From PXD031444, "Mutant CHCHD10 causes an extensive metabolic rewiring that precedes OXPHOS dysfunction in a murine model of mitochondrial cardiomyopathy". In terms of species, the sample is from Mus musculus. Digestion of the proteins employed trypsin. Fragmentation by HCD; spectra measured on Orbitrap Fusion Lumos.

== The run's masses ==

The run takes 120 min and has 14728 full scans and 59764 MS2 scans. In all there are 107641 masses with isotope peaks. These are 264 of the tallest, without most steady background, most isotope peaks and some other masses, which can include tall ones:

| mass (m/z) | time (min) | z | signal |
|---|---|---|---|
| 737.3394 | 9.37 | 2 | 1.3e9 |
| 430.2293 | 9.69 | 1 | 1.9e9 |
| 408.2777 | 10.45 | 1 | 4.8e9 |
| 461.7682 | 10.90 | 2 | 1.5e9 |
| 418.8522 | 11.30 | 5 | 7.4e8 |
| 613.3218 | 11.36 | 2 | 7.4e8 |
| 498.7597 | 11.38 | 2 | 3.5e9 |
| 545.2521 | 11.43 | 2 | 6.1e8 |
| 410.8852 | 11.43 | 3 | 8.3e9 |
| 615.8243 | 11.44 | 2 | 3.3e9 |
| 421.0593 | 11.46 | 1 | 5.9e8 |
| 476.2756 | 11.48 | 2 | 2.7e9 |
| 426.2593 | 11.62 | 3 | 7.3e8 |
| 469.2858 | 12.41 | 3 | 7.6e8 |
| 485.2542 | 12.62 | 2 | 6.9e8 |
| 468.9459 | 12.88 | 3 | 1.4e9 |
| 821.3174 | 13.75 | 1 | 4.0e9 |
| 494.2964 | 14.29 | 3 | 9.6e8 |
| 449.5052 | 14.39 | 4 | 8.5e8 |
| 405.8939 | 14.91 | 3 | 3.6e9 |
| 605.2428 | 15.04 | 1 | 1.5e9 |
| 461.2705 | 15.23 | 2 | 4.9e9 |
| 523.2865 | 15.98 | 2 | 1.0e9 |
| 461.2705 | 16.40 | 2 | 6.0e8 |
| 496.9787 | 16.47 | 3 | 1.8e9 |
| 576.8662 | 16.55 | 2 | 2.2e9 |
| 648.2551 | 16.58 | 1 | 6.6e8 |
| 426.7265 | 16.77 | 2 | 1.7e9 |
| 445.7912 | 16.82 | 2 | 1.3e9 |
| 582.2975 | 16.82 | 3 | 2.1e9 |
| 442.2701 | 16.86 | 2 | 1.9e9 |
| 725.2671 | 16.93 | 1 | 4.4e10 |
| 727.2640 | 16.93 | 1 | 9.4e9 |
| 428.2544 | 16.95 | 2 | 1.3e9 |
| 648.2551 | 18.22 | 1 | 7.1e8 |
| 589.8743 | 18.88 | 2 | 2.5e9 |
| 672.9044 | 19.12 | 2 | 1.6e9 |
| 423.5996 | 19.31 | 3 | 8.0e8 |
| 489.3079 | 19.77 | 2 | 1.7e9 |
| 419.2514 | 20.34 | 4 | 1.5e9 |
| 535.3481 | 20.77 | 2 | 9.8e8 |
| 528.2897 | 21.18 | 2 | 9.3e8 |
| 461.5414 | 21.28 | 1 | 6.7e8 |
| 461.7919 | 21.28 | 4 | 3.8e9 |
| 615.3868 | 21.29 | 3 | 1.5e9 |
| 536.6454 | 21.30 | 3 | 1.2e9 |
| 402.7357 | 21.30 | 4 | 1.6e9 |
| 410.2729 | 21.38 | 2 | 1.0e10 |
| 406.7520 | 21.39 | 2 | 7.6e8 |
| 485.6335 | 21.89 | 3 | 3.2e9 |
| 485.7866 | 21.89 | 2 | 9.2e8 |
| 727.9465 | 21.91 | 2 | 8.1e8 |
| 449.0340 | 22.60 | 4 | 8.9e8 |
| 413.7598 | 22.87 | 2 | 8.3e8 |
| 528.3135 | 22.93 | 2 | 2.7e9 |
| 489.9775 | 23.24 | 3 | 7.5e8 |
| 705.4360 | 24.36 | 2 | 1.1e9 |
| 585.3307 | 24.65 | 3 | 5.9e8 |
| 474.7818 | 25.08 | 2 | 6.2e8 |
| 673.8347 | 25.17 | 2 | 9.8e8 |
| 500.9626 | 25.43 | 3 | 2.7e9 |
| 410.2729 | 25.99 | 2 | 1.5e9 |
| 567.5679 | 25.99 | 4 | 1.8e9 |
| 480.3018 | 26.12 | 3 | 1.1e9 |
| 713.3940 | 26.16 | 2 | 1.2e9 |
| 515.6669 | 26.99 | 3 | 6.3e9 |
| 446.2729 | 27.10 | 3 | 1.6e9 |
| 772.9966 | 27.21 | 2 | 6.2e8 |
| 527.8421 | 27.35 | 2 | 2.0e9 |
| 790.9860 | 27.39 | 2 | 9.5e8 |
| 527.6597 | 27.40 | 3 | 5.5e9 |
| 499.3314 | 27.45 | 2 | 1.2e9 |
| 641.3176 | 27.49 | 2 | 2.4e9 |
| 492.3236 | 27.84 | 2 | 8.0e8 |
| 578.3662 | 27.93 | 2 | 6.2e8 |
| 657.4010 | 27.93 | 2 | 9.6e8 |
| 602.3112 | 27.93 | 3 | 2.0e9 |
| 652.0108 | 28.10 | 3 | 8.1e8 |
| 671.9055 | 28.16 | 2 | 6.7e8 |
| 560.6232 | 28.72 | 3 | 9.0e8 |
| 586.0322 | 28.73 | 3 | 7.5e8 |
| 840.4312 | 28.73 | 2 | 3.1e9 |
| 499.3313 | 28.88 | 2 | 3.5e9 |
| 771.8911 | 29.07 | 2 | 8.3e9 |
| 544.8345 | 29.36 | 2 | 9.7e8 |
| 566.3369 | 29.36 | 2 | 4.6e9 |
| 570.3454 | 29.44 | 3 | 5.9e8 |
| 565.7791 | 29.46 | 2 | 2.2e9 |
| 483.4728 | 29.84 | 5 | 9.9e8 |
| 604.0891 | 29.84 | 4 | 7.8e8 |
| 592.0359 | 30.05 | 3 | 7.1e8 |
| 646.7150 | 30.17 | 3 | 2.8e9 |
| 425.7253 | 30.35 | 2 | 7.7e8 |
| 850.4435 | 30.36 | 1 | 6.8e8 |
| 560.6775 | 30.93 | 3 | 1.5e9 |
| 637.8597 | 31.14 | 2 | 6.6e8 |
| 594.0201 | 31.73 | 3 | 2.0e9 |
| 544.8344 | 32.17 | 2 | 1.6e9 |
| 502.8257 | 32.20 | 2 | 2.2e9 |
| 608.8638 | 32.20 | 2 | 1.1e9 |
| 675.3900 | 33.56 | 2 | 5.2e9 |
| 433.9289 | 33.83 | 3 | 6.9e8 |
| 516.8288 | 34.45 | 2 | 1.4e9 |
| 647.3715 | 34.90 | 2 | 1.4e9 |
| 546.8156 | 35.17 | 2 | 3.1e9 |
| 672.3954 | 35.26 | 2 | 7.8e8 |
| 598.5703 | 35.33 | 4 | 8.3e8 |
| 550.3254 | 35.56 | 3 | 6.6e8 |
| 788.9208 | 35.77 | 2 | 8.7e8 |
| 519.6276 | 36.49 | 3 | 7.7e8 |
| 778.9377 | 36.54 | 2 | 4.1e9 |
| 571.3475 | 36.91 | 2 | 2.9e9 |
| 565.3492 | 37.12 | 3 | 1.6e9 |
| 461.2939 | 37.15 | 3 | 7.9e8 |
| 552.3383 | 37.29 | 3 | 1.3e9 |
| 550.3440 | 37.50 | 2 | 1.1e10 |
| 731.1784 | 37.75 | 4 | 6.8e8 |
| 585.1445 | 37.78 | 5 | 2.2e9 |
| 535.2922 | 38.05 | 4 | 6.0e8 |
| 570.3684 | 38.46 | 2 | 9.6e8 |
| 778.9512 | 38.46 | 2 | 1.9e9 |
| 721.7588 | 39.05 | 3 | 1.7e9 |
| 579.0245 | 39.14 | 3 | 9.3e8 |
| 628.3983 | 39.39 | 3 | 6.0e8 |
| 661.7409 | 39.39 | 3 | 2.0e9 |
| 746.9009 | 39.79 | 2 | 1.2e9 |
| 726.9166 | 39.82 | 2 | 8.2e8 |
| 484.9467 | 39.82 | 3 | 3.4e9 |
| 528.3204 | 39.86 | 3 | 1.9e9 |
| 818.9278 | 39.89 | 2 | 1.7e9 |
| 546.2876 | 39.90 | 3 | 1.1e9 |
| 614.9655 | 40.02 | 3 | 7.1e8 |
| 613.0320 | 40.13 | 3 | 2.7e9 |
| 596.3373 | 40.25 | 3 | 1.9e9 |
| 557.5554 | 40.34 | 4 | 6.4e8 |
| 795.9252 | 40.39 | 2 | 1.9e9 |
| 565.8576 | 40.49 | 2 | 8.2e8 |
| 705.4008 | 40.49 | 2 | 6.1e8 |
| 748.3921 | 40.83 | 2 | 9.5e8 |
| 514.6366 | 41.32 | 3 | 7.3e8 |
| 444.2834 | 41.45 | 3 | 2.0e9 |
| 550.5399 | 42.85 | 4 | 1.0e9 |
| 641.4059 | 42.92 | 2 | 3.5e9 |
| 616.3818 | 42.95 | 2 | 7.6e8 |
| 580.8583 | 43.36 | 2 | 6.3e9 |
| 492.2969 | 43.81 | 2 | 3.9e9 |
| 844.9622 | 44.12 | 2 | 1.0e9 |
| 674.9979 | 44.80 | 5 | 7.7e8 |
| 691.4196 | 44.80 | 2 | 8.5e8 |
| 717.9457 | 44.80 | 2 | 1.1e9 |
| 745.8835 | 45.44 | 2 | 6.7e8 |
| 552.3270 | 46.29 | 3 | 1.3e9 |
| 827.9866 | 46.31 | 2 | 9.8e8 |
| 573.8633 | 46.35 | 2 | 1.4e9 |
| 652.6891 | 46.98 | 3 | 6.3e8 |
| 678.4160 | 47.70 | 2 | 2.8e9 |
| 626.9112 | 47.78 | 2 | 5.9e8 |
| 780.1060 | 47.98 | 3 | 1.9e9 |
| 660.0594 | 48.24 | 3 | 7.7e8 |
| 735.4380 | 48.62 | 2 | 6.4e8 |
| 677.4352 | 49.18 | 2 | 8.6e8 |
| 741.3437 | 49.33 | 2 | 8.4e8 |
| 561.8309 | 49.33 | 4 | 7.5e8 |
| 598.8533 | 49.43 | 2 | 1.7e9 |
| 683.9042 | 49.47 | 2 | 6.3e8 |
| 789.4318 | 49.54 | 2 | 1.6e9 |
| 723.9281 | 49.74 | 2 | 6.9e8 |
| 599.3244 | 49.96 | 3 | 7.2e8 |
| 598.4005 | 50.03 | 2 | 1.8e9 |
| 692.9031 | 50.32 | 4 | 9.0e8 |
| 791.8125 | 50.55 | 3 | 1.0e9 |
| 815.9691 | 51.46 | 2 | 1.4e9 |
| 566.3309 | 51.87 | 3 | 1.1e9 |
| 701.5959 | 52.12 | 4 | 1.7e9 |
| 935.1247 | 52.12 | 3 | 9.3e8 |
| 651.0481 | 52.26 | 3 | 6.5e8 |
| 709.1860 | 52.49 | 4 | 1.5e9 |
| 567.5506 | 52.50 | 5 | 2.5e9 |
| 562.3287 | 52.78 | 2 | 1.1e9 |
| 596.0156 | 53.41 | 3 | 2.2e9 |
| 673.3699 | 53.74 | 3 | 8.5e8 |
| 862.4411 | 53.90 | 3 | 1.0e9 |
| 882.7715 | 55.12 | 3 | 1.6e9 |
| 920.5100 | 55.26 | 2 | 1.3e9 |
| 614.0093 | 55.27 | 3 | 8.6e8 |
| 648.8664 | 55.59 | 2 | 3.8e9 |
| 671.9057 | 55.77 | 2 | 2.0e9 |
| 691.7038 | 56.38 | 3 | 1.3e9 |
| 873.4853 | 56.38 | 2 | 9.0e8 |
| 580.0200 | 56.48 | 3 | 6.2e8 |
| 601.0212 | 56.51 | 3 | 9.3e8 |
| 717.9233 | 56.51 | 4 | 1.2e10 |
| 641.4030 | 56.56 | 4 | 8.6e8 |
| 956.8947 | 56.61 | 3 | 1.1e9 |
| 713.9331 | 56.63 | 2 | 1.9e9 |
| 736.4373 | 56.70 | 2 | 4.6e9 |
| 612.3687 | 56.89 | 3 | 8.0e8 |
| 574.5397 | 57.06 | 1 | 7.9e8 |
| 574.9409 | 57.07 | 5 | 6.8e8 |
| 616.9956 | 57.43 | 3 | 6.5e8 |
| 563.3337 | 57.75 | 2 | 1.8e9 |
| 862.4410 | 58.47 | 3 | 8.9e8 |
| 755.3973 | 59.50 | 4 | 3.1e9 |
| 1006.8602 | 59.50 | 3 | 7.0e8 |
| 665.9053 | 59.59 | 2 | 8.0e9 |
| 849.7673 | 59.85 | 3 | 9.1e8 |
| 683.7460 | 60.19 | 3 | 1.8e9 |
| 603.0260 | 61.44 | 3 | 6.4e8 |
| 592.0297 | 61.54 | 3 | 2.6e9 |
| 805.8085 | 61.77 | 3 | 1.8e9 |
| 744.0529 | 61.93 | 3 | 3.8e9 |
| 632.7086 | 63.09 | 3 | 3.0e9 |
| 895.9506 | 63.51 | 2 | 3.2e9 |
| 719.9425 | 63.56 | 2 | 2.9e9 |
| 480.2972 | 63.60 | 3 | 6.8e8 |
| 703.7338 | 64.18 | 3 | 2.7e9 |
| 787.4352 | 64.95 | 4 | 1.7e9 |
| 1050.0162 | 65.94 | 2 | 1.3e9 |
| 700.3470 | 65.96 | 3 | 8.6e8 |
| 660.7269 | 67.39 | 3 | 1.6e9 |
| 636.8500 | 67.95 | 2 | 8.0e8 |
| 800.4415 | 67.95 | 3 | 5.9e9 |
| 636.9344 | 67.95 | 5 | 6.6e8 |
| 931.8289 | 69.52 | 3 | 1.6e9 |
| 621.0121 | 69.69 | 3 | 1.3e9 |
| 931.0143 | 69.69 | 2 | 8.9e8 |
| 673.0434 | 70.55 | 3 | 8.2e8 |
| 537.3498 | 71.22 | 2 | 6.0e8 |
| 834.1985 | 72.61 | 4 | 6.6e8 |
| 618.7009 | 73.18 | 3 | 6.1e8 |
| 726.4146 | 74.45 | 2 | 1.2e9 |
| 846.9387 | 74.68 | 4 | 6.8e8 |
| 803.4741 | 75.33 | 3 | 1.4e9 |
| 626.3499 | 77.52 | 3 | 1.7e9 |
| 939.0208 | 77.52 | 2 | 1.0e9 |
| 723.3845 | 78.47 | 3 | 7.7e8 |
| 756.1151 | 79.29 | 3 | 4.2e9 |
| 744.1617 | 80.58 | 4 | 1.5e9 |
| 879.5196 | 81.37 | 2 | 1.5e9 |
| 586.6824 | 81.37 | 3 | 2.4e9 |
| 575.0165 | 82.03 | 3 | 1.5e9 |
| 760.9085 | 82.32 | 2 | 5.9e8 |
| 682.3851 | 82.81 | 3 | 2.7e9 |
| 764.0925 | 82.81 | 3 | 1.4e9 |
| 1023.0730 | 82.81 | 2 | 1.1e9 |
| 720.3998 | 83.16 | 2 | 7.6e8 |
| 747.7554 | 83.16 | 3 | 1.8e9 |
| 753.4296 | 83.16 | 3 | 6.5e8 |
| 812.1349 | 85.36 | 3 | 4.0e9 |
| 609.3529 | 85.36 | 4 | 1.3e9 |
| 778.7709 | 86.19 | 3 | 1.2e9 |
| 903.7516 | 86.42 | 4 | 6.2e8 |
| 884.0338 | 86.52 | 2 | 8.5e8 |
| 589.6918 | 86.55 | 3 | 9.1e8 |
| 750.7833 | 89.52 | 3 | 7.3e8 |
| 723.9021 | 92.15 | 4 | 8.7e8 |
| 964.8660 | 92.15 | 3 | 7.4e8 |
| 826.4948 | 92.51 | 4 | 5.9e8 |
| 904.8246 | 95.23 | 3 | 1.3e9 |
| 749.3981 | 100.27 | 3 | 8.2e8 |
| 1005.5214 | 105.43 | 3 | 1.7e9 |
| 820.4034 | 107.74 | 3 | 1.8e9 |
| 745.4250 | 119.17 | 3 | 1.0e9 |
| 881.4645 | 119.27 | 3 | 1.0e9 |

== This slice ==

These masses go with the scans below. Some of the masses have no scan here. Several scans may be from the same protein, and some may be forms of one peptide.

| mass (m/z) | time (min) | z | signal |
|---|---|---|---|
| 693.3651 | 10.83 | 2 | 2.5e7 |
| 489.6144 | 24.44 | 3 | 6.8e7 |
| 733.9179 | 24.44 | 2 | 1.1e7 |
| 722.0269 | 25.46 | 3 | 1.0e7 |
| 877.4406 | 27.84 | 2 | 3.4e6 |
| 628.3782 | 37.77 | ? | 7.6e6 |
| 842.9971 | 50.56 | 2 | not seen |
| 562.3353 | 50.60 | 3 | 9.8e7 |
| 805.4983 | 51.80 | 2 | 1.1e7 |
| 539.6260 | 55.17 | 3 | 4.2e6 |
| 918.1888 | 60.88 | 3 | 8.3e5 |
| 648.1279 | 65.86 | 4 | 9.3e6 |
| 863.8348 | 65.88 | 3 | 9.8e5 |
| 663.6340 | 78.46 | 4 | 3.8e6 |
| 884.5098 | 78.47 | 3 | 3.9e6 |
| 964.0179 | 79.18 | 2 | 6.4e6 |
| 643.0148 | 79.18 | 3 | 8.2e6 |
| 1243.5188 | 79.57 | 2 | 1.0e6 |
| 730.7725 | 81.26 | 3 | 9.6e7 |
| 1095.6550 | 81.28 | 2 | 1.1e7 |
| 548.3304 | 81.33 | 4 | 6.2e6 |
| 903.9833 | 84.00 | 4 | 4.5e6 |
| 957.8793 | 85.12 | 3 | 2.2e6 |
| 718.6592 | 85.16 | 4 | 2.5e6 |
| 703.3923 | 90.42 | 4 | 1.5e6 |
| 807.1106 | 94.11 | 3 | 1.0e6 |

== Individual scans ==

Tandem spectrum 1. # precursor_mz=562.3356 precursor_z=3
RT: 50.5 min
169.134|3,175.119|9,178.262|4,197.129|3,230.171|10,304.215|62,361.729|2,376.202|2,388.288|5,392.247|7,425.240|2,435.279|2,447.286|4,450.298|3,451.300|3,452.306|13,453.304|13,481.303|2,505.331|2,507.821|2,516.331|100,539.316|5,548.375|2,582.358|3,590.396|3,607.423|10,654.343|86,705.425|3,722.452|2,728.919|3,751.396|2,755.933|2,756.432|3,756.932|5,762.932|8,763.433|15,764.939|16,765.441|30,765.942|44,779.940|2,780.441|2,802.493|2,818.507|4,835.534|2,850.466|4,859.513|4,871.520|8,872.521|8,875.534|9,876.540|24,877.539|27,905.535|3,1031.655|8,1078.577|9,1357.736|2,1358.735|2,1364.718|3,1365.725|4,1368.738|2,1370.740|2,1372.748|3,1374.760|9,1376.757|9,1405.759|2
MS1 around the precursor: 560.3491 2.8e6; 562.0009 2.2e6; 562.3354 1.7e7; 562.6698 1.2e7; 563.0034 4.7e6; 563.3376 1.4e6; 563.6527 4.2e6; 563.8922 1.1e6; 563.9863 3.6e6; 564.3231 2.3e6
Matched peaks: [(175.119, "y1"), (607.423, "y2"), (304.215, "y2^2"), (722.452, "y3"), (361.729, "y3^2"), (835.534, "y4"), (1031.655, "y6"), (516.331, "y6^2"), (392.247, "b1"), (539.316, "b2"), (654.343, "b3"), (751.396, "b4"), (850.466, "b5"), (1078.577, "b7"), (590.396, "y2-NH3"), (705.425, "y3-NH3"), (818.507, "y4-NH3"), (507.821, "y6-NH3^2"), (169.134, "int PV-CO"), (197.129, "int PV"), (425.240, "int DPVL")]
Best hit: (+304.21)-SFDPVLDK(+304.21)R (99%)
Source protein: Ubiquinone biosynthesis O-methyltransferase, mitochondrial (Coq3, Q8BMS4)

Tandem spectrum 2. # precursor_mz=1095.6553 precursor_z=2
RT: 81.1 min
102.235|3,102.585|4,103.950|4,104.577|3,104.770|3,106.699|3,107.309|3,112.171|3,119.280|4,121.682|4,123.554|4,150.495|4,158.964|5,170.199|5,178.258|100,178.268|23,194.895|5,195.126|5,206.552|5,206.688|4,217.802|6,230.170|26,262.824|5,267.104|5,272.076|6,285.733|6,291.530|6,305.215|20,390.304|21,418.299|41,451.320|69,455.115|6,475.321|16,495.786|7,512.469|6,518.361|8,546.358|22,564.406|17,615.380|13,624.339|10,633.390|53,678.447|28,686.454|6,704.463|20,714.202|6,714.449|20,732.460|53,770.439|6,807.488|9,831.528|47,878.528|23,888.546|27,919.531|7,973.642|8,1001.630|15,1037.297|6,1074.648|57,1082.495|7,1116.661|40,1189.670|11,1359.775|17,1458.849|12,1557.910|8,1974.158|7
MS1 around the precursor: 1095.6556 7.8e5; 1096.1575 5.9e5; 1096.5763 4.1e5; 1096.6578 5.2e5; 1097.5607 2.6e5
Matched peaks: [(451.320, "y1"), (564.406, "y2"), (678.447, "y3"), (807.488, "y4"), (878.528, "y5"), (1074.648, "y7"), (1189.670, "y8"), (1359.775, "y10"), (1458.849, "y11"), (1557.910, "y12"), (418.299, "b1"), (475.321, "b2"), (546.358, "b3"), (633.390, "b4"), (732.460, "b5"), (831.528, "b6"), (888.546, "b7"), (1001.630, "b8"), (1116.661, "b9"), (615.380, "b4-H2O"), (714.449, "b5-H2O"), (390.304, "a1"), (518.361, "a3"), (704.463, "a5"), (973.642, "a8"), (624.339, "int PVAENI"), (305.215, "intact tag")]
Best hit: (+304.21)-LGASVVGIDPVAENIK(+304.21) (99%)
Source protein: Ubiquinone biosynthesis O-methyltransferase, mitochondrial (Coq3, Q8BMS4)

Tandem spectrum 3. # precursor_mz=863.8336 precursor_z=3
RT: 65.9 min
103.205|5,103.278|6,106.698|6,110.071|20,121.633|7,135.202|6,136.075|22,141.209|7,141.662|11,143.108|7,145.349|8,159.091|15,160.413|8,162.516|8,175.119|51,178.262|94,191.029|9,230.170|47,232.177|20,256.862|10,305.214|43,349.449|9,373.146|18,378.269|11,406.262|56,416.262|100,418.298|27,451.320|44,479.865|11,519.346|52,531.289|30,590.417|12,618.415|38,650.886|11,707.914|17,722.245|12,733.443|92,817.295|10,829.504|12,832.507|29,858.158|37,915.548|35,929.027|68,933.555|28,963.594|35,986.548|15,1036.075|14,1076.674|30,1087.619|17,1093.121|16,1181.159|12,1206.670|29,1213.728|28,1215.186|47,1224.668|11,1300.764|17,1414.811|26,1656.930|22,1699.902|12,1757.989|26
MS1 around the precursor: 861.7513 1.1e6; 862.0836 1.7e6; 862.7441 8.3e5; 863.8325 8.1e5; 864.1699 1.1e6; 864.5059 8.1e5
Matched peaks: [(175.119, "y1"), (416.262, "y3"), (531.289, "y4"), (963.594, "y5"), (1076.674, "y6"), (1213.728, "y7"), (1300.764, "y8"), (650.886, "y8^2"), (1414.811, "y9"), (707.914, "y9^2"), (1656.930, "y11"), (1757.989, "y12"), (929.027, "y13^2"), (986.548, "y14^2"), (1036.075, "y15^2"), (406.262, "b1"), (519.346, "b2"), (618.415, "b3"), (733.443, "b4"), (832.507, "b5"), (933.555, "b6"), (1087.619, "b14^2"), (915.548, "b6-H2O"), (378.269, "a1"), (590.417, "a3"), (858.158, "precursor-NH3^3"), (110.071, "Imm-H"), (305.214, "intact tag")]
Best hit: (+304.21)-TLVDVTLENSHIK(+304.21)DQIR (99%)
Source protein: Myocardial zonula adherens protein (Myzap, Q3UIJ9)

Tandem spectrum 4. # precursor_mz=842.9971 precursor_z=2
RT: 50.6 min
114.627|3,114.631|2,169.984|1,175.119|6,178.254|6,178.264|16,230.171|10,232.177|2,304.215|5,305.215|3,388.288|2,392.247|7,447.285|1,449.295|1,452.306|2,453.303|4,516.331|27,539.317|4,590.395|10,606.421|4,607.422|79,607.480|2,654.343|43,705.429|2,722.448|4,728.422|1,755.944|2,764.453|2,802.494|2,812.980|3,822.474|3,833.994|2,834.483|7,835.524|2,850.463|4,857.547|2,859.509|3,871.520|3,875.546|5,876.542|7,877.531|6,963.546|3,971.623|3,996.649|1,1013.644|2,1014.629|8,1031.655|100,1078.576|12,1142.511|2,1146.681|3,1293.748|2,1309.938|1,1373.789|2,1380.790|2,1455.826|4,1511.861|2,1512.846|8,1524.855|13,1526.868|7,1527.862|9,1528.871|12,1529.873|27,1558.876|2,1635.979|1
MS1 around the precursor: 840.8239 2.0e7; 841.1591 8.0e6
Same neutral mass as scan 1, in a different charge state and at about the same time. Recurring here: scan 1's b3, b5, b7, y1, y2, y3, y6 and y6^2.
Matched peaks: [(175.119, "y1"), (607.422, "y2"), (722.448, "y3"), (1031.655, "y6"), (516.331, "y6^2"), (1146.681, "y7"), (1293.748, "y8"), (392.247, "b1"), (539.317, "b2"), (654.343, "b3"), (850.463, "b5"), (963.546, "b6"), (1078.576, "b7"), (755.944, "b8^2"), (590.395, "y2-NH3"), (705.429, "y3-NH3"), (1013.644, "y6-H2O"), (1014.629, "y6-NH3"), (822.474, "a5"), (833.994, "precursor-H2O^2"), (834.483, "precursor-NH3^2"), (857.547, "int PVLDK(+304.21)"), (305.215, "intact tag")]
Best hit: (+304.21)-SFDPVLDK(+304.21)R (99%)
Source protein: Ubiquinone biosynthesis O-methyltransferase, mitochondrial (Coq3, Q8BMS4)

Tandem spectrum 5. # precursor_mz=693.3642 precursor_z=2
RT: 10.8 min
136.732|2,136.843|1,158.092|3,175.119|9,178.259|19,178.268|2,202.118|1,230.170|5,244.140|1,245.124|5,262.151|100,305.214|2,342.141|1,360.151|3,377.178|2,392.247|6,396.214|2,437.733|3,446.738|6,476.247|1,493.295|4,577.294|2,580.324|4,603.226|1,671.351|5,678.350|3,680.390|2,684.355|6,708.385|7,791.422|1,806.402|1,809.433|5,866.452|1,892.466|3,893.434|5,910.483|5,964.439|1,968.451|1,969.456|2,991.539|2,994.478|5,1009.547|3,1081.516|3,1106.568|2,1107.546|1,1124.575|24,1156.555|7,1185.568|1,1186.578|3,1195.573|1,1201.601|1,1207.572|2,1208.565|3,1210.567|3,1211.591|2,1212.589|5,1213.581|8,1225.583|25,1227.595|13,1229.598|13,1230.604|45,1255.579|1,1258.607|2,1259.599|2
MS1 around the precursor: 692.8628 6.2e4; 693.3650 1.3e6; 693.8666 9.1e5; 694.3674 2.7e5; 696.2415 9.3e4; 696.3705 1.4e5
Matched peaks: [(175.119, "y1"), (262.151, "y2"), (377.178, "y3"), (476.247, "y4"), (577.294, "y5"), (806.402, "y7"), (893.434, "y8"), (994.478, "y9"), (392.247, "b1"), (493.295, "b2"), (580.324, "b3"), (708.385, "b4"), (809.433, "b5"), (910.483, "b6"), (1009.547, "b7"), (1124.575, "b8"), (158.092, "y1-NH3"), (244.140, "y2-H2O"), (245.124, "y2-NH3"), (360.151, "y3-NH3"), (791.422, "b5-H2O"), (892.466, "b6-H2O"), (991.539, "b7-H2O"), (1106.568, "b8-H2O"), (1107.546, "b8-NH3"), (680.390, "a4"), (684.355, "precursor-H2O^2"), (305.214, "intact tag")]
Best hit: (+304.21)-STSQTTVDSR (99%)
Source protein: Ubiquinone biosynthesis O-methyltransferase, mitochondrial (Coq3, Q8BMS4)

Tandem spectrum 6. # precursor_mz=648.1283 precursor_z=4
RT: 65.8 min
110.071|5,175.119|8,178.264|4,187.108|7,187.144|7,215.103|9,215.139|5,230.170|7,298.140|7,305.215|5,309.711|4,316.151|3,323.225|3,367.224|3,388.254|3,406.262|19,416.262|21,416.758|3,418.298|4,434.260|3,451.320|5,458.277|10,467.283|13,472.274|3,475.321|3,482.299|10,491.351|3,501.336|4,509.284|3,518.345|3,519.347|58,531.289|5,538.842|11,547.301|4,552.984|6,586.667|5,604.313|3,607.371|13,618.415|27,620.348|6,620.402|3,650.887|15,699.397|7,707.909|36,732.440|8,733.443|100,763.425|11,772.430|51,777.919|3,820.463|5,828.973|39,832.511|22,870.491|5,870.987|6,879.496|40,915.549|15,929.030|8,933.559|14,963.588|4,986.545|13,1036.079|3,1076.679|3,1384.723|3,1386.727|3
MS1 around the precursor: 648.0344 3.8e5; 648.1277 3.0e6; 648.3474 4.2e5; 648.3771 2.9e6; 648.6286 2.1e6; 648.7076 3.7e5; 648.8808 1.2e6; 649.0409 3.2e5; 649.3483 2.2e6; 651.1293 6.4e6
Same neutral mass as scan 3, in a different charge state and at about the same time. Recurring here: that scan's y4, y5, y6, y8^2, y9^2, y13^2, y14^2 and y15^2.
Matched peaks: [(175.119, "y1"), (416.262, "y3"), (531.289, "y4"), (963.588, "y5"), (482.299, "y5^2"), (1076.679, "y6"), (538.842, "y6^2"), (607.371, "y7^2"), (650.887, "y8^2"), (434.260, "y8^3"), (707.909, "y9^2"), (472.274, "y9^3"), (772.430, "y10^2"), (828.973, "y11^2"), (552.984, "y11^3"), (879.496, "y12^2"), (586.667, "y12^3"), (929.030, "y13^2"), (986.545, "y14^2"), (1036.079, "y15^2"), (406.262, "b1"), (519.347, "b2"), (618.415, "b3"), (733.443, "b4"), (832.511, "b5"), (933.559, "b6"), (699.397, "y9-NH3^2"), (763.425, "y10-H2O^2"), (820.463, "y11-NH3^2"), (870.491, "y12-H2O^2"), (870.987, "y12-NH3^2"), (501.336, "b2-H2O"), (915.549, "b6-H2O"), (491.351, "a2"), (187.108, "int VD-CO"), (187.144, "int TL-CO"), (215.103, "int VD"), (215.139, "int TL"), (298.140, "int DVT-H2O"), (316.151, "int DVT"), (110.071, "Imm-H"), (305.215, "intact tag")]
Best hit: (+304.21)-TLVDVTLENSHIK(+304.21)DQIR (99%)
Source protein: Myocardial zonula adherens protein (Myzap, Q3UIJ9)

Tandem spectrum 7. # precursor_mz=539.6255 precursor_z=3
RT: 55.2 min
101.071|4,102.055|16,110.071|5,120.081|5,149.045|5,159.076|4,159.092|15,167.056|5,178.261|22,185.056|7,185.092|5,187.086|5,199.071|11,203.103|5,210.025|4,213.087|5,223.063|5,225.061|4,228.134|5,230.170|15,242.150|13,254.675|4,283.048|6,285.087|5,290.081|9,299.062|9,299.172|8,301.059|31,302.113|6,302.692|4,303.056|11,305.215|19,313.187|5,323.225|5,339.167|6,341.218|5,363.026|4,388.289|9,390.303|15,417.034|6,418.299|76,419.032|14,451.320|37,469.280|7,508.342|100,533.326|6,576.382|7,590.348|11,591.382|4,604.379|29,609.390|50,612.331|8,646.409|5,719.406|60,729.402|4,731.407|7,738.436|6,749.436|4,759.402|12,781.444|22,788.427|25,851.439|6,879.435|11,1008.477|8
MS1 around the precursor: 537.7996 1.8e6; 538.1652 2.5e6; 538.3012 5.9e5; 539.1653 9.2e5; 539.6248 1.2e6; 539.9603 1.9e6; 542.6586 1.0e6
Matched peaks: [(451.320, "y1"), (508.342, "y2"), (254.675, "y2^2"), (609.390, "y3"), (738.436, "y4"), (418.299, "b1"), (604.379, "b2"), (719.406, "b3"), (879.435, "b4"), (1008.477, "b5"), (591.382, "y3-H2O"), (390.303, "a1"), (576.382, "a2"), (851.439, "a4"), (159.076, "int TG"), (290.081, "int C(+57.02)E"), (302.113, "int WD"), (102.055, "Imm-E"), (159.092, "Imm-W"), (305.215, "intact tag")]
Best hit: (+304.21)-LWDC(+57.02)ETGK(+304.21) (99%)
Source protein: Eukaryotic translation initiation factor 3 subunit I (Eif3i, Q9QZD9)

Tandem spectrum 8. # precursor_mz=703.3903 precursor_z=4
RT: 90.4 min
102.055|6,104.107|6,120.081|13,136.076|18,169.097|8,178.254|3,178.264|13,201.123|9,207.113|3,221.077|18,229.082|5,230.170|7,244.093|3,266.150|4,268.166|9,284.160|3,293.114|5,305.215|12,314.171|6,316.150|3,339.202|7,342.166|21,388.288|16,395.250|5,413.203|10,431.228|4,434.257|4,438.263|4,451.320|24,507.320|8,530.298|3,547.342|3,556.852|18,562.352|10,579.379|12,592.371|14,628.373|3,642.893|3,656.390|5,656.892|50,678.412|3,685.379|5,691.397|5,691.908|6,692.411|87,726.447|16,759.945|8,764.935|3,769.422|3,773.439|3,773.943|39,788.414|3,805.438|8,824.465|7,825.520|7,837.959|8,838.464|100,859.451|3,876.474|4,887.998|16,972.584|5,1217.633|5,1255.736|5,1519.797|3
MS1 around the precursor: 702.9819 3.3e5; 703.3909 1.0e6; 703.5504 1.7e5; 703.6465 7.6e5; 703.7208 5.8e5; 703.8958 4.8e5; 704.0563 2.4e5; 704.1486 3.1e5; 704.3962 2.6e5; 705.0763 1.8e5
Matched peaks: [(451.320, "y1"), (579.379, "y2"), (726.447, "y3"), (825.520, "y4"), (972.584, "y5"), (1255.736, "y8"), (628.373, "y8^2"), (229.082, "b2"), (342.166, "b3"), (413.203, "b4"), (1217.633, "b8"), (562.352, "y2-NH3"), (314.171, "a3"), (102.055, "Imm-E"), (120.081, "Imm-F"), (305.215, "intact tag")]
Best hit: (+42.01)-ADLANEEK(+304.21)PAVAPSVFVFQK(+304.21) (90%)
Source protein: Ran-binding protein 3 (Ranbp3, Q9CT10)

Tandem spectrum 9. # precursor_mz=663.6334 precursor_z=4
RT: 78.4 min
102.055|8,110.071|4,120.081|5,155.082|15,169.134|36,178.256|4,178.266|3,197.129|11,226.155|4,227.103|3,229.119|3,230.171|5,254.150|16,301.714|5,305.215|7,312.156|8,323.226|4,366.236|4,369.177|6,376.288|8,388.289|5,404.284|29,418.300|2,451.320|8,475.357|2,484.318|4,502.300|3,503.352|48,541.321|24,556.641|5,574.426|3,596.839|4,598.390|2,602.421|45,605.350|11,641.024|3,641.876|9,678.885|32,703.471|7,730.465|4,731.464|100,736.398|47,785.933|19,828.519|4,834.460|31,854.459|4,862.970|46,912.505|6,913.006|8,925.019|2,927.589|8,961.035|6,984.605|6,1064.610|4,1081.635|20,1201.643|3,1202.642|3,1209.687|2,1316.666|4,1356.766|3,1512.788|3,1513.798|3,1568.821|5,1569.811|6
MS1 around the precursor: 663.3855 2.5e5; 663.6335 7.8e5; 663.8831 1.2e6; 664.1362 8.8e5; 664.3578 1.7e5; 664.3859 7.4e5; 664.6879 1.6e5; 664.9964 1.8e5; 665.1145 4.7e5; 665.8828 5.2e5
Matched peaks: [(451.320, "y1"), (1081.635, "y6"), (541.321, "y6^2"), (1209.687, "y7"), (605.350, "y7^2"), (1356.766, "y8"), (678.885, "y8^2"), (736.398, "y9^2"), (785.933, "y10^2"), (834.460, "y11^2"), (556.641, "y11^3"), (862.970, "y12^2"), (912.505, "y13^2"), (961.035, "y14^2"), (641.024, "y14^3"), (404.284, "b1"), (503.352, "b2"), (602.421, "b3"), (731.464, "b4"), (828.519, "b5"), (927.589, "b6"), (984.605, "b7"), (1064.610, "y6-NH3"), (596.839, "y7-NH3^2"), (854.459, "y12-NH3^2"), (376.288, "a1"), (475.357, "a2"), (574.426, "a3"), (703.471, "a4"), (155.082, "int GP"), (169.134, "int PV-CO"), (197.129, "int PV"), (227.103, "int EP"), (229.119, "int VE"), (254.150, "int PVG"), (312.156, "int PVD"), (369.177, "int GPVD"), (102.055, "Imm-E"), (120.081, "Imm-F"), (305.215, "intact tag"), (913.006, "y13^2 iso1")]
Best hit: (+304.21)-VVVEPVGPVDFQPETFRK(+304.21) (99%)
Source protein: Large ribosomal subunit protein mL37 (Mrpl37, Q921S7)

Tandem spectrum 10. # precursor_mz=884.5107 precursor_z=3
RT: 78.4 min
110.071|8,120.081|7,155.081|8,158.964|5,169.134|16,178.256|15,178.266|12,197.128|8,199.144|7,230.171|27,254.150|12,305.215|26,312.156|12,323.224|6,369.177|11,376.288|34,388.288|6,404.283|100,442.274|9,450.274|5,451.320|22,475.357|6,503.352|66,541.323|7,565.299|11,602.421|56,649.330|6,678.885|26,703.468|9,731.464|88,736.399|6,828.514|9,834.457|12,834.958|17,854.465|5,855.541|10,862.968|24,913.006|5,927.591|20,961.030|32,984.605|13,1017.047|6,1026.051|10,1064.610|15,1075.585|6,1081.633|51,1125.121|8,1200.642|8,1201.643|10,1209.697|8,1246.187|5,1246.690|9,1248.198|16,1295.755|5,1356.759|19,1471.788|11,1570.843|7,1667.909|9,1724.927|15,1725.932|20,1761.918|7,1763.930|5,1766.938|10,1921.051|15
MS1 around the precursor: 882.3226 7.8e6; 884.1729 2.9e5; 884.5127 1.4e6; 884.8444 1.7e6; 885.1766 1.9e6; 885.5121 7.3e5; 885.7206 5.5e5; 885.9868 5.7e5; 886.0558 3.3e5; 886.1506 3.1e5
Same neutral mass as scan 9, at another charge and at about the same time. Shared peaks include scan 9's y6^2, y7, y8, y8^2, y9^2, y11^2, y12^2 and y14^2.
Matched peaks: [(451.320, "y1"), (855.541, "y4"), (1081.633, "y6"), (541.323, "y6^2"), (1209.697, "y7"), (1356.759, "y8"), (678.885, "y8^2"), (1471.788, "y9"), (736.399, "y9^2"), (1570.843, "y10"), (834.457, "y11^2"), (1724.927, "y12"), (862.968, "y12^2"), (1921.051, "y14"), (961.030, "y14^2"), (404.283, "b1"), (503.352, "b2"), (602.421, "b3"), (731.464, "b4"), (828.514, "b5"), (927.591, "b6"), (984.605, "b7"), (1295.755, "b10"), (1064.610, "y6-NH3"), (1017.047, "y15-NH3^2"), (376.288, "a1"), (475.357, "a2"), (703.468, "a4"), (155.081, "int GP"), (169.134, "int PV-CO"), (197.128, "int PV"), (199.144, "int VV"), (254.150, "int PVG"), (312.156, "int PVD"), (369.177, "int GPVD"), (450.274, "int PVGPV"), (565.299, "int PVGPVD"), (120.081, "Imm-F"), (305.215, "intact tag"), (834.958, "y11^2 iso1"), (1725.932, "y12 iso1")]
Best hit: (+304.21)-VVVEPVGPVDFQPETFRK(+304.21) (99%)
Source protein: Large ribosomal subunit protein mL37 (Mrpl37, Q921S7)

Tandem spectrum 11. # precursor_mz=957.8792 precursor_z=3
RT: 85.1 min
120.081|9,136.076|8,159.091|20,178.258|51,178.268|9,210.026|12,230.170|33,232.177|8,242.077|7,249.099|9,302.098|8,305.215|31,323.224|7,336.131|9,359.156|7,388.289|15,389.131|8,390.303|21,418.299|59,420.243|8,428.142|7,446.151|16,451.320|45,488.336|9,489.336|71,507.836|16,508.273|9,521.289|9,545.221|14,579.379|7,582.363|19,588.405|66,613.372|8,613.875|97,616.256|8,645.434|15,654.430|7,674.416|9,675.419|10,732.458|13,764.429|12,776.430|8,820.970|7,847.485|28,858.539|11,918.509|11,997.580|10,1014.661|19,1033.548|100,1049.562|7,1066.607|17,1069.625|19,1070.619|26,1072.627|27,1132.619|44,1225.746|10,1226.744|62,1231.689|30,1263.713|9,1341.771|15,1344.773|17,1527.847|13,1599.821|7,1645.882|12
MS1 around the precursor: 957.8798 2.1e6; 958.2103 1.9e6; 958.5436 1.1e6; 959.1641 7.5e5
Matched peaks: [(451.320, "y1"), (582.363, "y2"), (1014.661, "y3"), (507.836, "y3^2"), (1226.744, "y5"), (613.875, "y5^2"), (1341.771, "y6"), (1527.847, "y7"), (764.429, "y7^2"), (820.970, "y8^2"), (418.299, "b1"), (489.336, "b2"), (588.405, "b3"), (732.458, "b5"), (847.485, "b6"), (1033.548, "b8"), (1132.619, "b9"), (1231.689, "b10"), (1344.773, "b11"), (1645.882, "b13"), (390.303, "a1"), (302.098, "int DAD"), (359.156, "int VGSD"), (389.131, "int SDAD"), (776.430, "int PDK(+304.21)M"), (159.091, "Imm-W"), (305.215, "intact tag")]
Best hit: (+304.21)-IAVGSDADVVIWDPDK(+304.21)MK(+304.21) (99%)
Source protein: Dihydropyrimidinase-related protein 1 (Crmp1, P97427)

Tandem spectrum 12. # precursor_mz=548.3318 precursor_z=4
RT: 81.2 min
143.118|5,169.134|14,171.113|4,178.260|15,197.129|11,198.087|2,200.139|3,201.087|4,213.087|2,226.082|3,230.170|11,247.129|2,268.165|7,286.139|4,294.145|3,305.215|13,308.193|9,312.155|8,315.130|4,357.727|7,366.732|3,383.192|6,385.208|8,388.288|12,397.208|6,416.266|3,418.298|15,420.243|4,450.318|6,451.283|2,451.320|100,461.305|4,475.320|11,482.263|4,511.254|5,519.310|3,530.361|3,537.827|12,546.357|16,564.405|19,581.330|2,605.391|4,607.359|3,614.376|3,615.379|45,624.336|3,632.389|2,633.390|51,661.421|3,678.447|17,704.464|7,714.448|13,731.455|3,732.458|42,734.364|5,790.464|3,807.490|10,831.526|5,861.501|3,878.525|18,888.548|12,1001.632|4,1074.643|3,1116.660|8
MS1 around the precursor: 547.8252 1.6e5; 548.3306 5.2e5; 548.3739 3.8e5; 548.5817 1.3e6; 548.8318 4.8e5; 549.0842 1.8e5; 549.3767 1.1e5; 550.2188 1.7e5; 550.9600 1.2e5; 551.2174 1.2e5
Same neutral mass as scan 2, at another charge and at about the same time. Recurring here: that scan's b8, b9, y1, y2, y3, y4, y5 and y7.
Matched peaks: [(451.320, "y1"), (564.405, "y2"), (678.447, "y3"), (807.490, "y4"), (878.525, "y5"), (1074.643, "y7"), (537.827, "y7^2"), (418.298, "b1"), (475.320, "b2"), (546.357, "b3"), (633.390, "b4"), (732.458, "b5"), (831.526, "b6"), (888.548, "b7"), (1001.632, "b8"), (1116.660, "b9"), (661.421, "y3-NH3"), (790.464, "y4-NH3"), (861.501, "y5-NH3"), (615.379, "b4-H2O"), (714.448, "b5-H2O"), (605.391, "a4"), (704.464, "a5"), (143.118, "int GI-CO"), (169.134, "int PV-CO"), (171.113, "int GI"), (197.129, "int PV"), (201.087, "int AE"), (213.087, "int DP"), (268.165, "int PVA"), (286.139, "int GID"), (312.155, "int DPV"), (315.130, "int AEN"), (383.192, "int GIDP"), (385.208, "int VGID"), (397.208, "int PVAE"), (511.254, "int PVAEN"), (624.336, "int PVAENI"), (305.215, "intact tag")]
Best hit: (+304.21)-LGASVVGIDPVAENIK(+304.21) (99%)
Source protein: Ubiquinone biosynthesis O-methyltransferase, mitochondrial (Coq3, Q8BMS4)

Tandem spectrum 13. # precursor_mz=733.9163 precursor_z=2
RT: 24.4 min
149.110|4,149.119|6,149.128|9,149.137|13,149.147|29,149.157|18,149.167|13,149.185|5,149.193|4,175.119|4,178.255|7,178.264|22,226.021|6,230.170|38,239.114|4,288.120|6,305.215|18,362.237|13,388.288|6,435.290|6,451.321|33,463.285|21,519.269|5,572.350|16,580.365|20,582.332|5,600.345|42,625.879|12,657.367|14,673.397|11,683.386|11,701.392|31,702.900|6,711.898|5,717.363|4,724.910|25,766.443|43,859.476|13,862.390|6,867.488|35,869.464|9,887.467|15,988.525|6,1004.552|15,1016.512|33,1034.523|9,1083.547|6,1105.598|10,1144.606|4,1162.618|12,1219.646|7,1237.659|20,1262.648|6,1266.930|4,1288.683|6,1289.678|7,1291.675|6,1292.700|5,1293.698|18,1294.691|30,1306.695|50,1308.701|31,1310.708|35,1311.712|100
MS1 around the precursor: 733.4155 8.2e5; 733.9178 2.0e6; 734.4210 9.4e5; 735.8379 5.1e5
Matched peaks: [(451.321, "y1"), (580.365, "y2"), (766.443, "y3"), (867.488, "y4"), (1004.552, "y5"), (1105.598, "y6"), (362.237, "b1"), (463.285, "b2"), (600.345, "b3"), (701.392, "b4"), (887.467, "b5"), (1016.512, "b6"), (582.332, "b3-H2O"), (683.386, "b4-H2O"), (869.464, "b5-H2O"), (435.290, "a2"), (572.350, "a3"), (673.397, "a4"), (859.476, "a5"), (988.525, "a6"), (724.910, "precursor-H2O^2"), (305.215, "intact tag")]
Best hit: (+304.21)-GTHTWEK(+304.21) (99%)
Source protein: Ubiquinone biosynthesis O-methyltransferase, mitochondrial (Coq3, Q8BMS4)

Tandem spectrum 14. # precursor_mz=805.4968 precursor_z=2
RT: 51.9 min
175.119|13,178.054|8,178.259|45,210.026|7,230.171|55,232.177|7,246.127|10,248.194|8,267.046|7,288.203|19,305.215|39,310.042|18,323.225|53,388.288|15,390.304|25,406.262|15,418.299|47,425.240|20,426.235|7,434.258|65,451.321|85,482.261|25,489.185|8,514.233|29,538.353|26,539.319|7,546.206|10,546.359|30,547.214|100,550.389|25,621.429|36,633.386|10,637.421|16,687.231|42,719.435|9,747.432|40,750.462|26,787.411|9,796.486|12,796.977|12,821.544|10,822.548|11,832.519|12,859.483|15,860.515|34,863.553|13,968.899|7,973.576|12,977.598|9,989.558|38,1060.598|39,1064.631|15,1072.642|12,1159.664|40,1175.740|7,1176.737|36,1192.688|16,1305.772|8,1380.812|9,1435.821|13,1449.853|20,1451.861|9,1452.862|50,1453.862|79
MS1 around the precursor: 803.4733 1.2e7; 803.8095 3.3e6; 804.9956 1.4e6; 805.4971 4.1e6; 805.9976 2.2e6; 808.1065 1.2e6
Matched peaks: [(451.321, "y1"), (550.389, "y2"), (621.429, "y3"), (750.462, "y4"), (863.553, "y5"), (977.598, "y6"), (1064.631, "y7"), (1192.688, "y8"), (418.299, "b1"), (546.359, "b2"), (633.386, "b3"), (747.432, "b4"), (860.515, "b5"), (989.558, "b6"), (1060.598, "b7"), (1159.664, "b8"), (390.304, "a1"), (719.435, "a4"), (832.519, "a5"), (796.486, "precursor-H2O^2"), (796.977, "precursor-NH3^2"), (305.215, "intact tag")]
Best hit: (+304.21)-LQSNIEAVK(+304.21) (99%)
Source protein: Myoferlin (Myof, Q69ZN7)
Probably mixed in: (+304.21)-EPGTVALVSK(+304.21), charge 2, m/z 805.00; its peaks: y2 538.353, y3 637.421, y5 821.544, b6 859.483, y9 1175.740

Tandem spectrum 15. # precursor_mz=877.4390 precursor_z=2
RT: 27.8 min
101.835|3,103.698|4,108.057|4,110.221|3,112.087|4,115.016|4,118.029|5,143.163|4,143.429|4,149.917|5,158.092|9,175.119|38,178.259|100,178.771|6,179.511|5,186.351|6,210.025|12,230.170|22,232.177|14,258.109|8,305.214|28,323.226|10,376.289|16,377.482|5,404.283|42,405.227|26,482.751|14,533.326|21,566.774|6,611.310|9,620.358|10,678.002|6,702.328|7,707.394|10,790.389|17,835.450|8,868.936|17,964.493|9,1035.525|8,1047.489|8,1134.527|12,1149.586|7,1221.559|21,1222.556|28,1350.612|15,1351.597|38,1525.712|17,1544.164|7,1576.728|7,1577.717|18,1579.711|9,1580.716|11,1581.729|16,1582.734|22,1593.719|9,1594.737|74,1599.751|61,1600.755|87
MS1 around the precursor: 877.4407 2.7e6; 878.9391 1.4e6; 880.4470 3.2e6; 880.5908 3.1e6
Matched peaks: [(175.119, "y1"), (405.227, "y3"), (790.389, "y7"), (1047.489, "y9"), (1134.527, "y10"), (1221.559, "y11"), (1350.612, "y12"), (404.283, "b1"), (533.326, "b2"), (620.358, "b3"), (707.394, "b4"), (835.450, "b5"), (964.493, "b6"), (1035.525, "b7"), (1149.586, "b8"), (158.092, "y1-NH3"), (702.328, "y6-NH3"), (376.289, "a1"), (868.936, "precursor-NH3^2"), (112.087, "Imm-R-NH3"), (305.214, "intact tag"), (1222.556, "y11 iso1")]
Best hit: (+304.21)-VESSQEANAEVMR (99%)
Source protein: Myocardial zonula adherens protein (Myzap, Q3UIJ9)

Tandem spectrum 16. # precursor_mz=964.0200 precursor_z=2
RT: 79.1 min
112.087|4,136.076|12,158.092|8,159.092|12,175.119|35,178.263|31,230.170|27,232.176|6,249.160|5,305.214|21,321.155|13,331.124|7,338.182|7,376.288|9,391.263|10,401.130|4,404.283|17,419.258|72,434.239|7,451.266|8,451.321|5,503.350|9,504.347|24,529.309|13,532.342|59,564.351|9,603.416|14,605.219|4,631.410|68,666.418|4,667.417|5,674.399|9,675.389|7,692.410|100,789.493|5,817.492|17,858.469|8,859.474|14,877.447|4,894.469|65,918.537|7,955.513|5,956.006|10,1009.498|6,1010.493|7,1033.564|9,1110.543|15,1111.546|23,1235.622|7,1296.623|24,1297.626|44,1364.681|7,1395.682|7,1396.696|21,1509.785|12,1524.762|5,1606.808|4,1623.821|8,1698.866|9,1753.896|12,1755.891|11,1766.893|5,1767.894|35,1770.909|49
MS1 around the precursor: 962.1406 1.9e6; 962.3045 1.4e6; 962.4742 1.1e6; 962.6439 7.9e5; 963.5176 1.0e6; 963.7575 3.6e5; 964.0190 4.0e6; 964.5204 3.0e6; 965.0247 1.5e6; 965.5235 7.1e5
Matched peaks: [(175.119, "y1"), (338.182, "y2"), (451.266, "y3"), (564.351, "y4"), (692.410, "y5"), (894.469, "y7"), (1009.498, "y8"), (1110.543, "y9"), (1296.623, "y10"), (1395.682, "y11"), (419.258, "b1"), (532.342, "b2"), (631.410, "b3"), (817.492, "b4"), (918.537, "b5"), (1033.564, "b6"), (1235.622, "b8"), (158.092, "y1-NH3"), (321.155, "y2-NH3"), (434.239, "y3-NH3"), (675.389, "y5-NH3"), (877.447, "y7-NH3"), (391.263, "a1"), (504.347, "a2"), (603.416, "a3"), (789.493, "a4"), (331.124, "int SDQ"), (112.087, "Imm-R-NH3"), (136.076, "Imm-Y"), (159.092, "Imm-W"), (305.214, "intact tag"), (1010.493, "y8 iso1")]
Best hit: (+304.21)-NLVWTDSDQLLYR (99%)
Source protein: Large ribosomal subunit protein mL37 (Mrpl37, Q921S7)

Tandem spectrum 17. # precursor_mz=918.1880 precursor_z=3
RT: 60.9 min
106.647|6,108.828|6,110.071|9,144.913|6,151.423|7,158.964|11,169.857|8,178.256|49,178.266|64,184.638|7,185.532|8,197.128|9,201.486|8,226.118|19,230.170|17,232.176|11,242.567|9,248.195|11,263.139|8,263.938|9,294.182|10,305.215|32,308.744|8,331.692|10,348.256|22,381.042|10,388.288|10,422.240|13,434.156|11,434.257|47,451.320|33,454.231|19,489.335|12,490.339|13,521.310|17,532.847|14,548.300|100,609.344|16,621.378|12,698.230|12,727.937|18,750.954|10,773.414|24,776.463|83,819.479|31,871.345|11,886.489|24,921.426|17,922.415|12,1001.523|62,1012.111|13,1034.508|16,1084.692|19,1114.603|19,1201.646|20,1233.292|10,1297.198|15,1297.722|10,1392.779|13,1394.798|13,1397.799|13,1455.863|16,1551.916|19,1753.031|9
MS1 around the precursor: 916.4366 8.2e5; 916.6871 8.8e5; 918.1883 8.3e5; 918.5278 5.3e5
Matched peaks: [(451.320, "y1"), (1084.692, "y5"), (727.937, "y8^2"), (1551.916, "y9"), (776.463, "y9^2"), (434.257, "b1"), (548.300, "b2"), (773.414, "b4"), (886.489, "b5"), (1001.523, "b6"), (1114.603, "b7"), (1201.646, "b8"), (454.231, "int PQLD"), (305.215, "intact tag")]
Best hit: (+304.21)-ENPQLDISPPC(+57.02)LGGSK(+304.21)K(+304.21) (99%)
Source protein: BolA-like protein 1 (Bola1, Q9D8S9)

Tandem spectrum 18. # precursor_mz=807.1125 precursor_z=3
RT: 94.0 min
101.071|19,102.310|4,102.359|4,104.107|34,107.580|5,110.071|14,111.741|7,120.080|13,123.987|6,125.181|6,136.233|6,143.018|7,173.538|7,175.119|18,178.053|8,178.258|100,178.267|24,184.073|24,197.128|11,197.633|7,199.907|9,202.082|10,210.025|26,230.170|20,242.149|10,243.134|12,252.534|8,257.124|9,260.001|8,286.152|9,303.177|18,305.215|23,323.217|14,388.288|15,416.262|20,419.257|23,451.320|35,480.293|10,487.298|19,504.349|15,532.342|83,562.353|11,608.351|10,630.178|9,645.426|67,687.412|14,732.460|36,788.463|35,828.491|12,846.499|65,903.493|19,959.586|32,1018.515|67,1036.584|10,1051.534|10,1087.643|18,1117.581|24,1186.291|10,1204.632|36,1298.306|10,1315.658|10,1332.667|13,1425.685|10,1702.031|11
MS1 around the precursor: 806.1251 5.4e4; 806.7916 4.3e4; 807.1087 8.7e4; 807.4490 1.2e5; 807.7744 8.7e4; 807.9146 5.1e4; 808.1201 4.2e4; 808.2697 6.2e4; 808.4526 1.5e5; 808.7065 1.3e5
Matched peaks: [(175.119, "y1"), (303.177, "y2"), (416.262, "y3"), (487.298, "y4"), (687.412, "y6"), (788.463, "y7"), (903.493, "y8"), (1018.515, "y9"), (1117.581, "y10"), (1332.667, "y12"), (419.257, "b1"), (532.342, "b2"), (645.426, "b3"), (732.460, "b4"), (846.499, "b5"), (959.586, "b6"), (1087.643, "b7"), (286.152, "y2-NH3"), (1315.658, "y12-NH3"), (828.491, "b5-H2O"), (504.349, "a2"), (184.073, "int SN-H2O"), (202.082, "int SN"), (242.149, "int LQ"), (257.124, "int QQ"), (101.071, "Imm-Q"), (305.215, "intact tag")]
Best hit: (+304.21)-NLISNLQQSVDDTSLAIQR (99%)
Source protein: Collectin-12 (Colec12, Q8K4Q8)

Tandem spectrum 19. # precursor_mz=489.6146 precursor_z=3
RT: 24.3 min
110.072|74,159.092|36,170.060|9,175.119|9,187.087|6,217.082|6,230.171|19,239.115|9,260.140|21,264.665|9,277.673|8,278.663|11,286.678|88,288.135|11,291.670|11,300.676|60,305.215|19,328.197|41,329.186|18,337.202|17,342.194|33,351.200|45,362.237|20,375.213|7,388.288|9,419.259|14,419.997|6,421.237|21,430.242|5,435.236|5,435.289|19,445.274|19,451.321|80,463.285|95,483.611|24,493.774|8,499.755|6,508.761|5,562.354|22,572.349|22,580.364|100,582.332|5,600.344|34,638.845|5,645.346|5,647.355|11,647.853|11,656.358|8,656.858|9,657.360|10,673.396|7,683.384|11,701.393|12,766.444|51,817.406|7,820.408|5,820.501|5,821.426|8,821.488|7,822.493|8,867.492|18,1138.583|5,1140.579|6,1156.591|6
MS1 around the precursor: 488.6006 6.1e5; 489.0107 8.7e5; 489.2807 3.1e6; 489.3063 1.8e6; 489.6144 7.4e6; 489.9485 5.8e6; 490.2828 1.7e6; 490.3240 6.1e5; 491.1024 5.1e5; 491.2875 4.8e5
Same neutral mass as scan 13, at another charge and at about the same time. Recurring here: scan 13's b1, b2, b3, b4, y1, y2, y3 and y4.
Matched peaks: [(451.321, "y1"), (580.364, "y2"), (766.444, "y3"), (867.492, "y4"), (362.237, "b1"), (463.285, "b2"), (600.344, "b3"), (300.676, "b3^2"), (701.393, "b4"), (351.200, "b4^2"), (508.761, "b6^2"), (562.354, "y2-H2O"), (375.213, "y3-NH3^2"), (493.774, "y5-H2O^2"), (445.274, "b2-H2O"), (582.332, "b3-H2O"), (291.670, "b3-H2O^2"), (683.384, "b4-H2O"), (342.194, "b4-H2O^2"), (435.236, "b5-H2O^2"), (499.755, "b6-H2O^2"), (435.289, "a2"), (572.349, "a3"), (673.396, "a4"), (483.611, "precursor-H2O^3"), (239.115, "int TH"), (260.140, "int TW-CO"), (288.135, "int TW"), (110.072, "Imm-H"), (159.092, "Imm-W"), (305.215, "intact tag")]
Best hit: (+304.21)-GTHTWEK(+304.21) (99%)
Source protein: Ubiquinone biosynthesis O-methyltransferase, mitochondrial (Coq3, Q8BMS4)

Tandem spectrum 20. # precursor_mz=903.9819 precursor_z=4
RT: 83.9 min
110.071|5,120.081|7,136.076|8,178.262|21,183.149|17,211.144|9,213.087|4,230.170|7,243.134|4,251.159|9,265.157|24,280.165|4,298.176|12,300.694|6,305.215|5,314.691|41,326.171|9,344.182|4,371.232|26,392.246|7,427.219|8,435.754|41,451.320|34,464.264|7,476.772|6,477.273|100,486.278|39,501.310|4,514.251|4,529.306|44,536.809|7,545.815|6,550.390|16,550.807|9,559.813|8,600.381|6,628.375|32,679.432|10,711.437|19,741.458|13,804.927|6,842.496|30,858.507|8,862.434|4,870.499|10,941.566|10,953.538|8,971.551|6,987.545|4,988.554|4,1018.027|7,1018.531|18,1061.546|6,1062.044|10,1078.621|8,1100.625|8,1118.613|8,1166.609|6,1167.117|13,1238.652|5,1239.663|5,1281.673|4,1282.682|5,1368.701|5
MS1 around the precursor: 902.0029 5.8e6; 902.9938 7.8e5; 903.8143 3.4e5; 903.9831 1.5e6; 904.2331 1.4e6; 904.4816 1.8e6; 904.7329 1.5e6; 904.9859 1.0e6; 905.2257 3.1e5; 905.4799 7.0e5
Matched peaks: [(451.320, "y1"), (550.390, "y2"), (679.432, "y3"), (842.496, "y4"), (941.566, "y5"), (1078.621, "y6"), (1238.652, "y7"), (804.927, "y10^2"), (862.434, "y11^2"), (1018.027, "y14^2"), (1061.546, "y15^2"), (1166.609, "y17^2"), (392.246, "b1"), (529.306, "b2"), (265.157, "b2^2"), (628.375, "b3"), (314.691, "b3^2"), (741.458, "b4"), (371.232, "b4^2"), (870.499, "b5"), (435.754, "b5^2"), (971.551, "b6"), (486.278, "b6^2"), (1118.613, "b7"), (559.813, "b7^2"), (1281.673, "b8"), (953.538, "b6-H2O"), (477.273, "b6-H2O^2"), (550.807, "b7-H2O^2"), (501.310, "a2"), (600.381, "a3"), (183.149, "int PI-CO"), (211.144, "int PI"), (243.134, "int LE"), (280.165, "int PIS-H2O"), (298.176, "int PIS"), (326.171, "int LET-H2O"), (344.182, "int LET"), (427.219, "int PTID"), (110.071, "Imm-H"), (120.081, "Imm-F"), (136.076, "Imm-Y"), (305.215, "intact tag"), (1018.531, "y14^2 iso1"), (1062.044, "y15^2 iso1"), (1167.117, "y17^2 iso1"), (1239.663, "y7 iso1"), (1282.682, "b8 iso1")]
Best hit: (+304.21)-SHVLETFYPISPTIDLQEC(+57.02)HVYEVK(+304.21) (99%)
Source protein: Large ribosomal subunit protein mL37 (Mrpl37, Q921S7)

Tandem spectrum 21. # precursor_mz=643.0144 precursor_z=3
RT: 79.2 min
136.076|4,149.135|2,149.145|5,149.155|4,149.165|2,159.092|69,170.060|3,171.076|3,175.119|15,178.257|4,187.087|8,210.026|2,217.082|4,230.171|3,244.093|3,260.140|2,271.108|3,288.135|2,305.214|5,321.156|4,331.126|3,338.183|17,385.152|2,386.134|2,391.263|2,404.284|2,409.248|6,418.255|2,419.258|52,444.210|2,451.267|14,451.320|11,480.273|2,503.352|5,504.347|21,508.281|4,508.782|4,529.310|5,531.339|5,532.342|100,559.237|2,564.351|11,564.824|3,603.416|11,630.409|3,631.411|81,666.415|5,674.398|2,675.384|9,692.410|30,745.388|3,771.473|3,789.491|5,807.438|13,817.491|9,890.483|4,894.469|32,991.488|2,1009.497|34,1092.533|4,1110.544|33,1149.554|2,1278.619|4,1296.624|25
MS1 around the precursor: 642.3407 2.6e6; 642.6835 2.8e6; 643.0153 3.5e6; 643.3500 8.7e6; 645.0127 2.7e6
The same neutral mass as scan 16, at another charge and at about the same time. Shared peaks include scan 16's y2, y3, y4, y5, y7, y8, y9 and y10.
Matched peaks: [(175.119, "y1"), (338.183, "y2"), (451.267, "y3"), (564.351, "y4"), (692.410, "y5"), (807.438, "y6"), (894.469, "y7"), (1009.497, "y8"), (1110.544, "y9"), (1296.624, "y10"), (419.258, "b1"), (532.342, "b2"), (631.411, "b3"), (817.491, "b4"), (321.156, "y2-NH3"), (675.384, "y5-NH3"), (991.488, "y8-H2O"), (1092.533, "y9-H2O"), (1278.619, "y10-H2O"), (391.263, "a1"), (504.347, "a2"), (603.416, "a3"), (789.491, "a4"), (217.082, "int TD"), (244.093, "int DQ"), (260.140, "int WT-CO"), (288.135, "int WT"), (331.126, "int SDQ"), (444.210, "int SDQL"), (136.076, "Imm-Y"), (159.092, "Imm-W"), (305.214, "intact tag")]
Best hit: (+304.21)-NLVWTDSDQLLYR (99%)
Source protein: Large ribosomal subunit protein mL37 (Mrpl37, Q921S7)

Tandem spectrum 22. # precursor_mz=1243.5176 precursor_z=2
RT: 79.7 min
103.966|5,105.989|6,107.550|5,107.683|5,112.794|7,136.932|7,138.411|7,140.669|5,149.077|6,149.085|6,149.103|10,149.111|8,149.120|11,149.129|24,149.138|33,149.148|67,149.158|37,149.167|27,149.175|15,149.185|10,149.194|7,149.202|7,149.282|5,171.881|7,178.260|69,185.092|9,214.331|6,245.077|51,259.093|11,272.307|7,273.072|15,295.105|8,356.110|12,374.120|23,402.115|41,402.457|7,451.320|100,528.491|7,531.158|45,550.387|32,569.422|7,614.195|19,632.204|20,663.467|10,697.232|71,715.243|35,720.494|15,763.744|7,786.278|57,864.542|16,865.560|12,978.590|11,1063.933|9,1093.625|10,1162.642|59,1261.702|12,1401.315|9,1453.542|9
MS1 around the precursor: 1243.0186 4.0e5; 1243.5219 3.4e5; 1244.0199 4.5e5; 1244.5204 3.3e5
Matched peaks: no ion series assigned
Best hit: unassigned

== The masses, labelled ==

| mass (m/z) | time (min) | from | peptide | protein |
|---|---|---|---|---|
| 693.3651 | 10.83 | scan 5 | (+304.21)-STSQTTVDSR | Coq3 |
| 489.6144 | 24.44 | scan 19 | (+304.21)-GTHTWEK(+304.21) | Coq3 |
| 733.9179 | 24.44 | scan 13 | (+304.21)-GTHTWEK(+304.21) | Coq3 |
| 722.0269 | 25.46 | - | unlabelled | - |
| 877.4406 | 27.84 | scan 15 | (+304.21)-VESSQEANAEVMR | Myzap |
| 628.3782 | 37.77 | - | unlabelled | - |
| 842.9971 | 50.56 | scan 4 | (+304.21)-SFDPVLDK(+304.21)R | Coq3 |
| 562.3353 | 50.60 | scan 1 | (+304.21)-SFDPVLDK(+304.21)R | Coq3 |
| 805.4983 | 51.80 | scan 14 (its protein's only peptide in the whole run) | (+304.21)-LQSNIEAVK(+304.21) | Myof (rests on one peptide) |
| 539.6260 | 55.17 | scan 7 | (+304.21)-LWDC(+57.02)ETGK(+304.21) | Eif3i |
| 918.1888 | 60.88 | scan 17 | (+304.21)-ENPQLDISPPC(+57.02)LGGSK(+304.21)K(+304.21) | Bola1 |
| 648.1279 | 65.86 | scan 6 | (+304.21)-TLVDVTLENSHIK(+304.21)DQIR | Myzap |
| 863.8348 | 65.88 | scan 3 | (+304.21)-TLVDVTLENSHIK(+304.21)DQIR | Myzap |
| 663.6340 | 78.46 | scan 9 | (+304.21)-VVVEPVGPVDFQPETFRK(+304.21) | Mrpl37 |
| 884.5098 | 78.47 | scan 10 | (+304.21)-VVVEPVGPVDFQPETFRK(+304.21) | Mrpl37 |
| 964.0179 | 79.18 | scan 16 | (+304.21)-NLVWTDSDQLLYR | Mrpl37 |
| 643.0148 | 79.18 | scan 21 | (+304.21)-NLVWTDSDQLLYR | Mrpl37 |
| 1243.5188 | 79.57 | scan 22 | unlabelled | - |
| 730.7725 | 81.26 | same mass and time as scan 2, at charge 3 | (+304.21)-LGASVVGIDPVAENIK(+304.21) | Coq3 |
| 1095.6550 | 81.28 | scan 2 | (+304.21)-LGASVVGIDPVAENIK(+304.21) | Coq3 |
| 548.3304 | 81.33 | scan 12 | (+304.21)-LGASVVGIDPVAENIK(+304.21) | Coq3 |
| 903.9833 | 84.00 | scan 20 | (+304.21)-SHVLETFYPISPTIDLQEC(+57.02)HVYEVK(+304.21) | Mrpl37 |
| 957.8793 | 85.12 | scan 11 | (+304.21)-IAVGSDADVVIWDPDK(+304.21)MK(+304.21) | Crmp1 |
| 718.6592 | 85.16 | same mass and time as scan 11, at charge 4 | (+304.21)-IAVGSDADVVIWDPDK(+304.21)MK(+304.21) | Crmp1 |
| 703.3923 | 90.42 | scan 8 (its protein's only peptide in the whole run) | (+42.01)-ADLANEEK(+304.21)PAVAPSVFVFQK(+304.21) | Ranbp3 (rests on one peptide) |
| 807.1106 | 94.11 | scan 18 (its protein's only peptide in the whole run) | (+304.21)-NLISNLQQSVDDTSLAIQR | Colec12 (rests on one peptide) |

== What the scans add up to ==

- Scans 1, 2, 4, 5, 12, 13 and 19: 4 peptides of Ubiquinone biosynthesis O-methyltransferase, mitochondrial (Coq3, Q8BMS4). These scans cover residues 87-96, 168-183, 190-198 and 278-284 of its 370 residues.
- Scans 3, 6 and 15: 2 peptides of Myocardial zonula adherens protein (Myzap, Q3UIJ9). These scans cover residues 177-193 and 227-239 of its 466 residues.
- Scans 9, 10, 16, 20 and 21: 3 peptides of Large ribosomal subunit protein mL37 (Mrpl37, Q921S7). These scans cover residues 250-274, 372-384 and 396-413 of its 423 residues.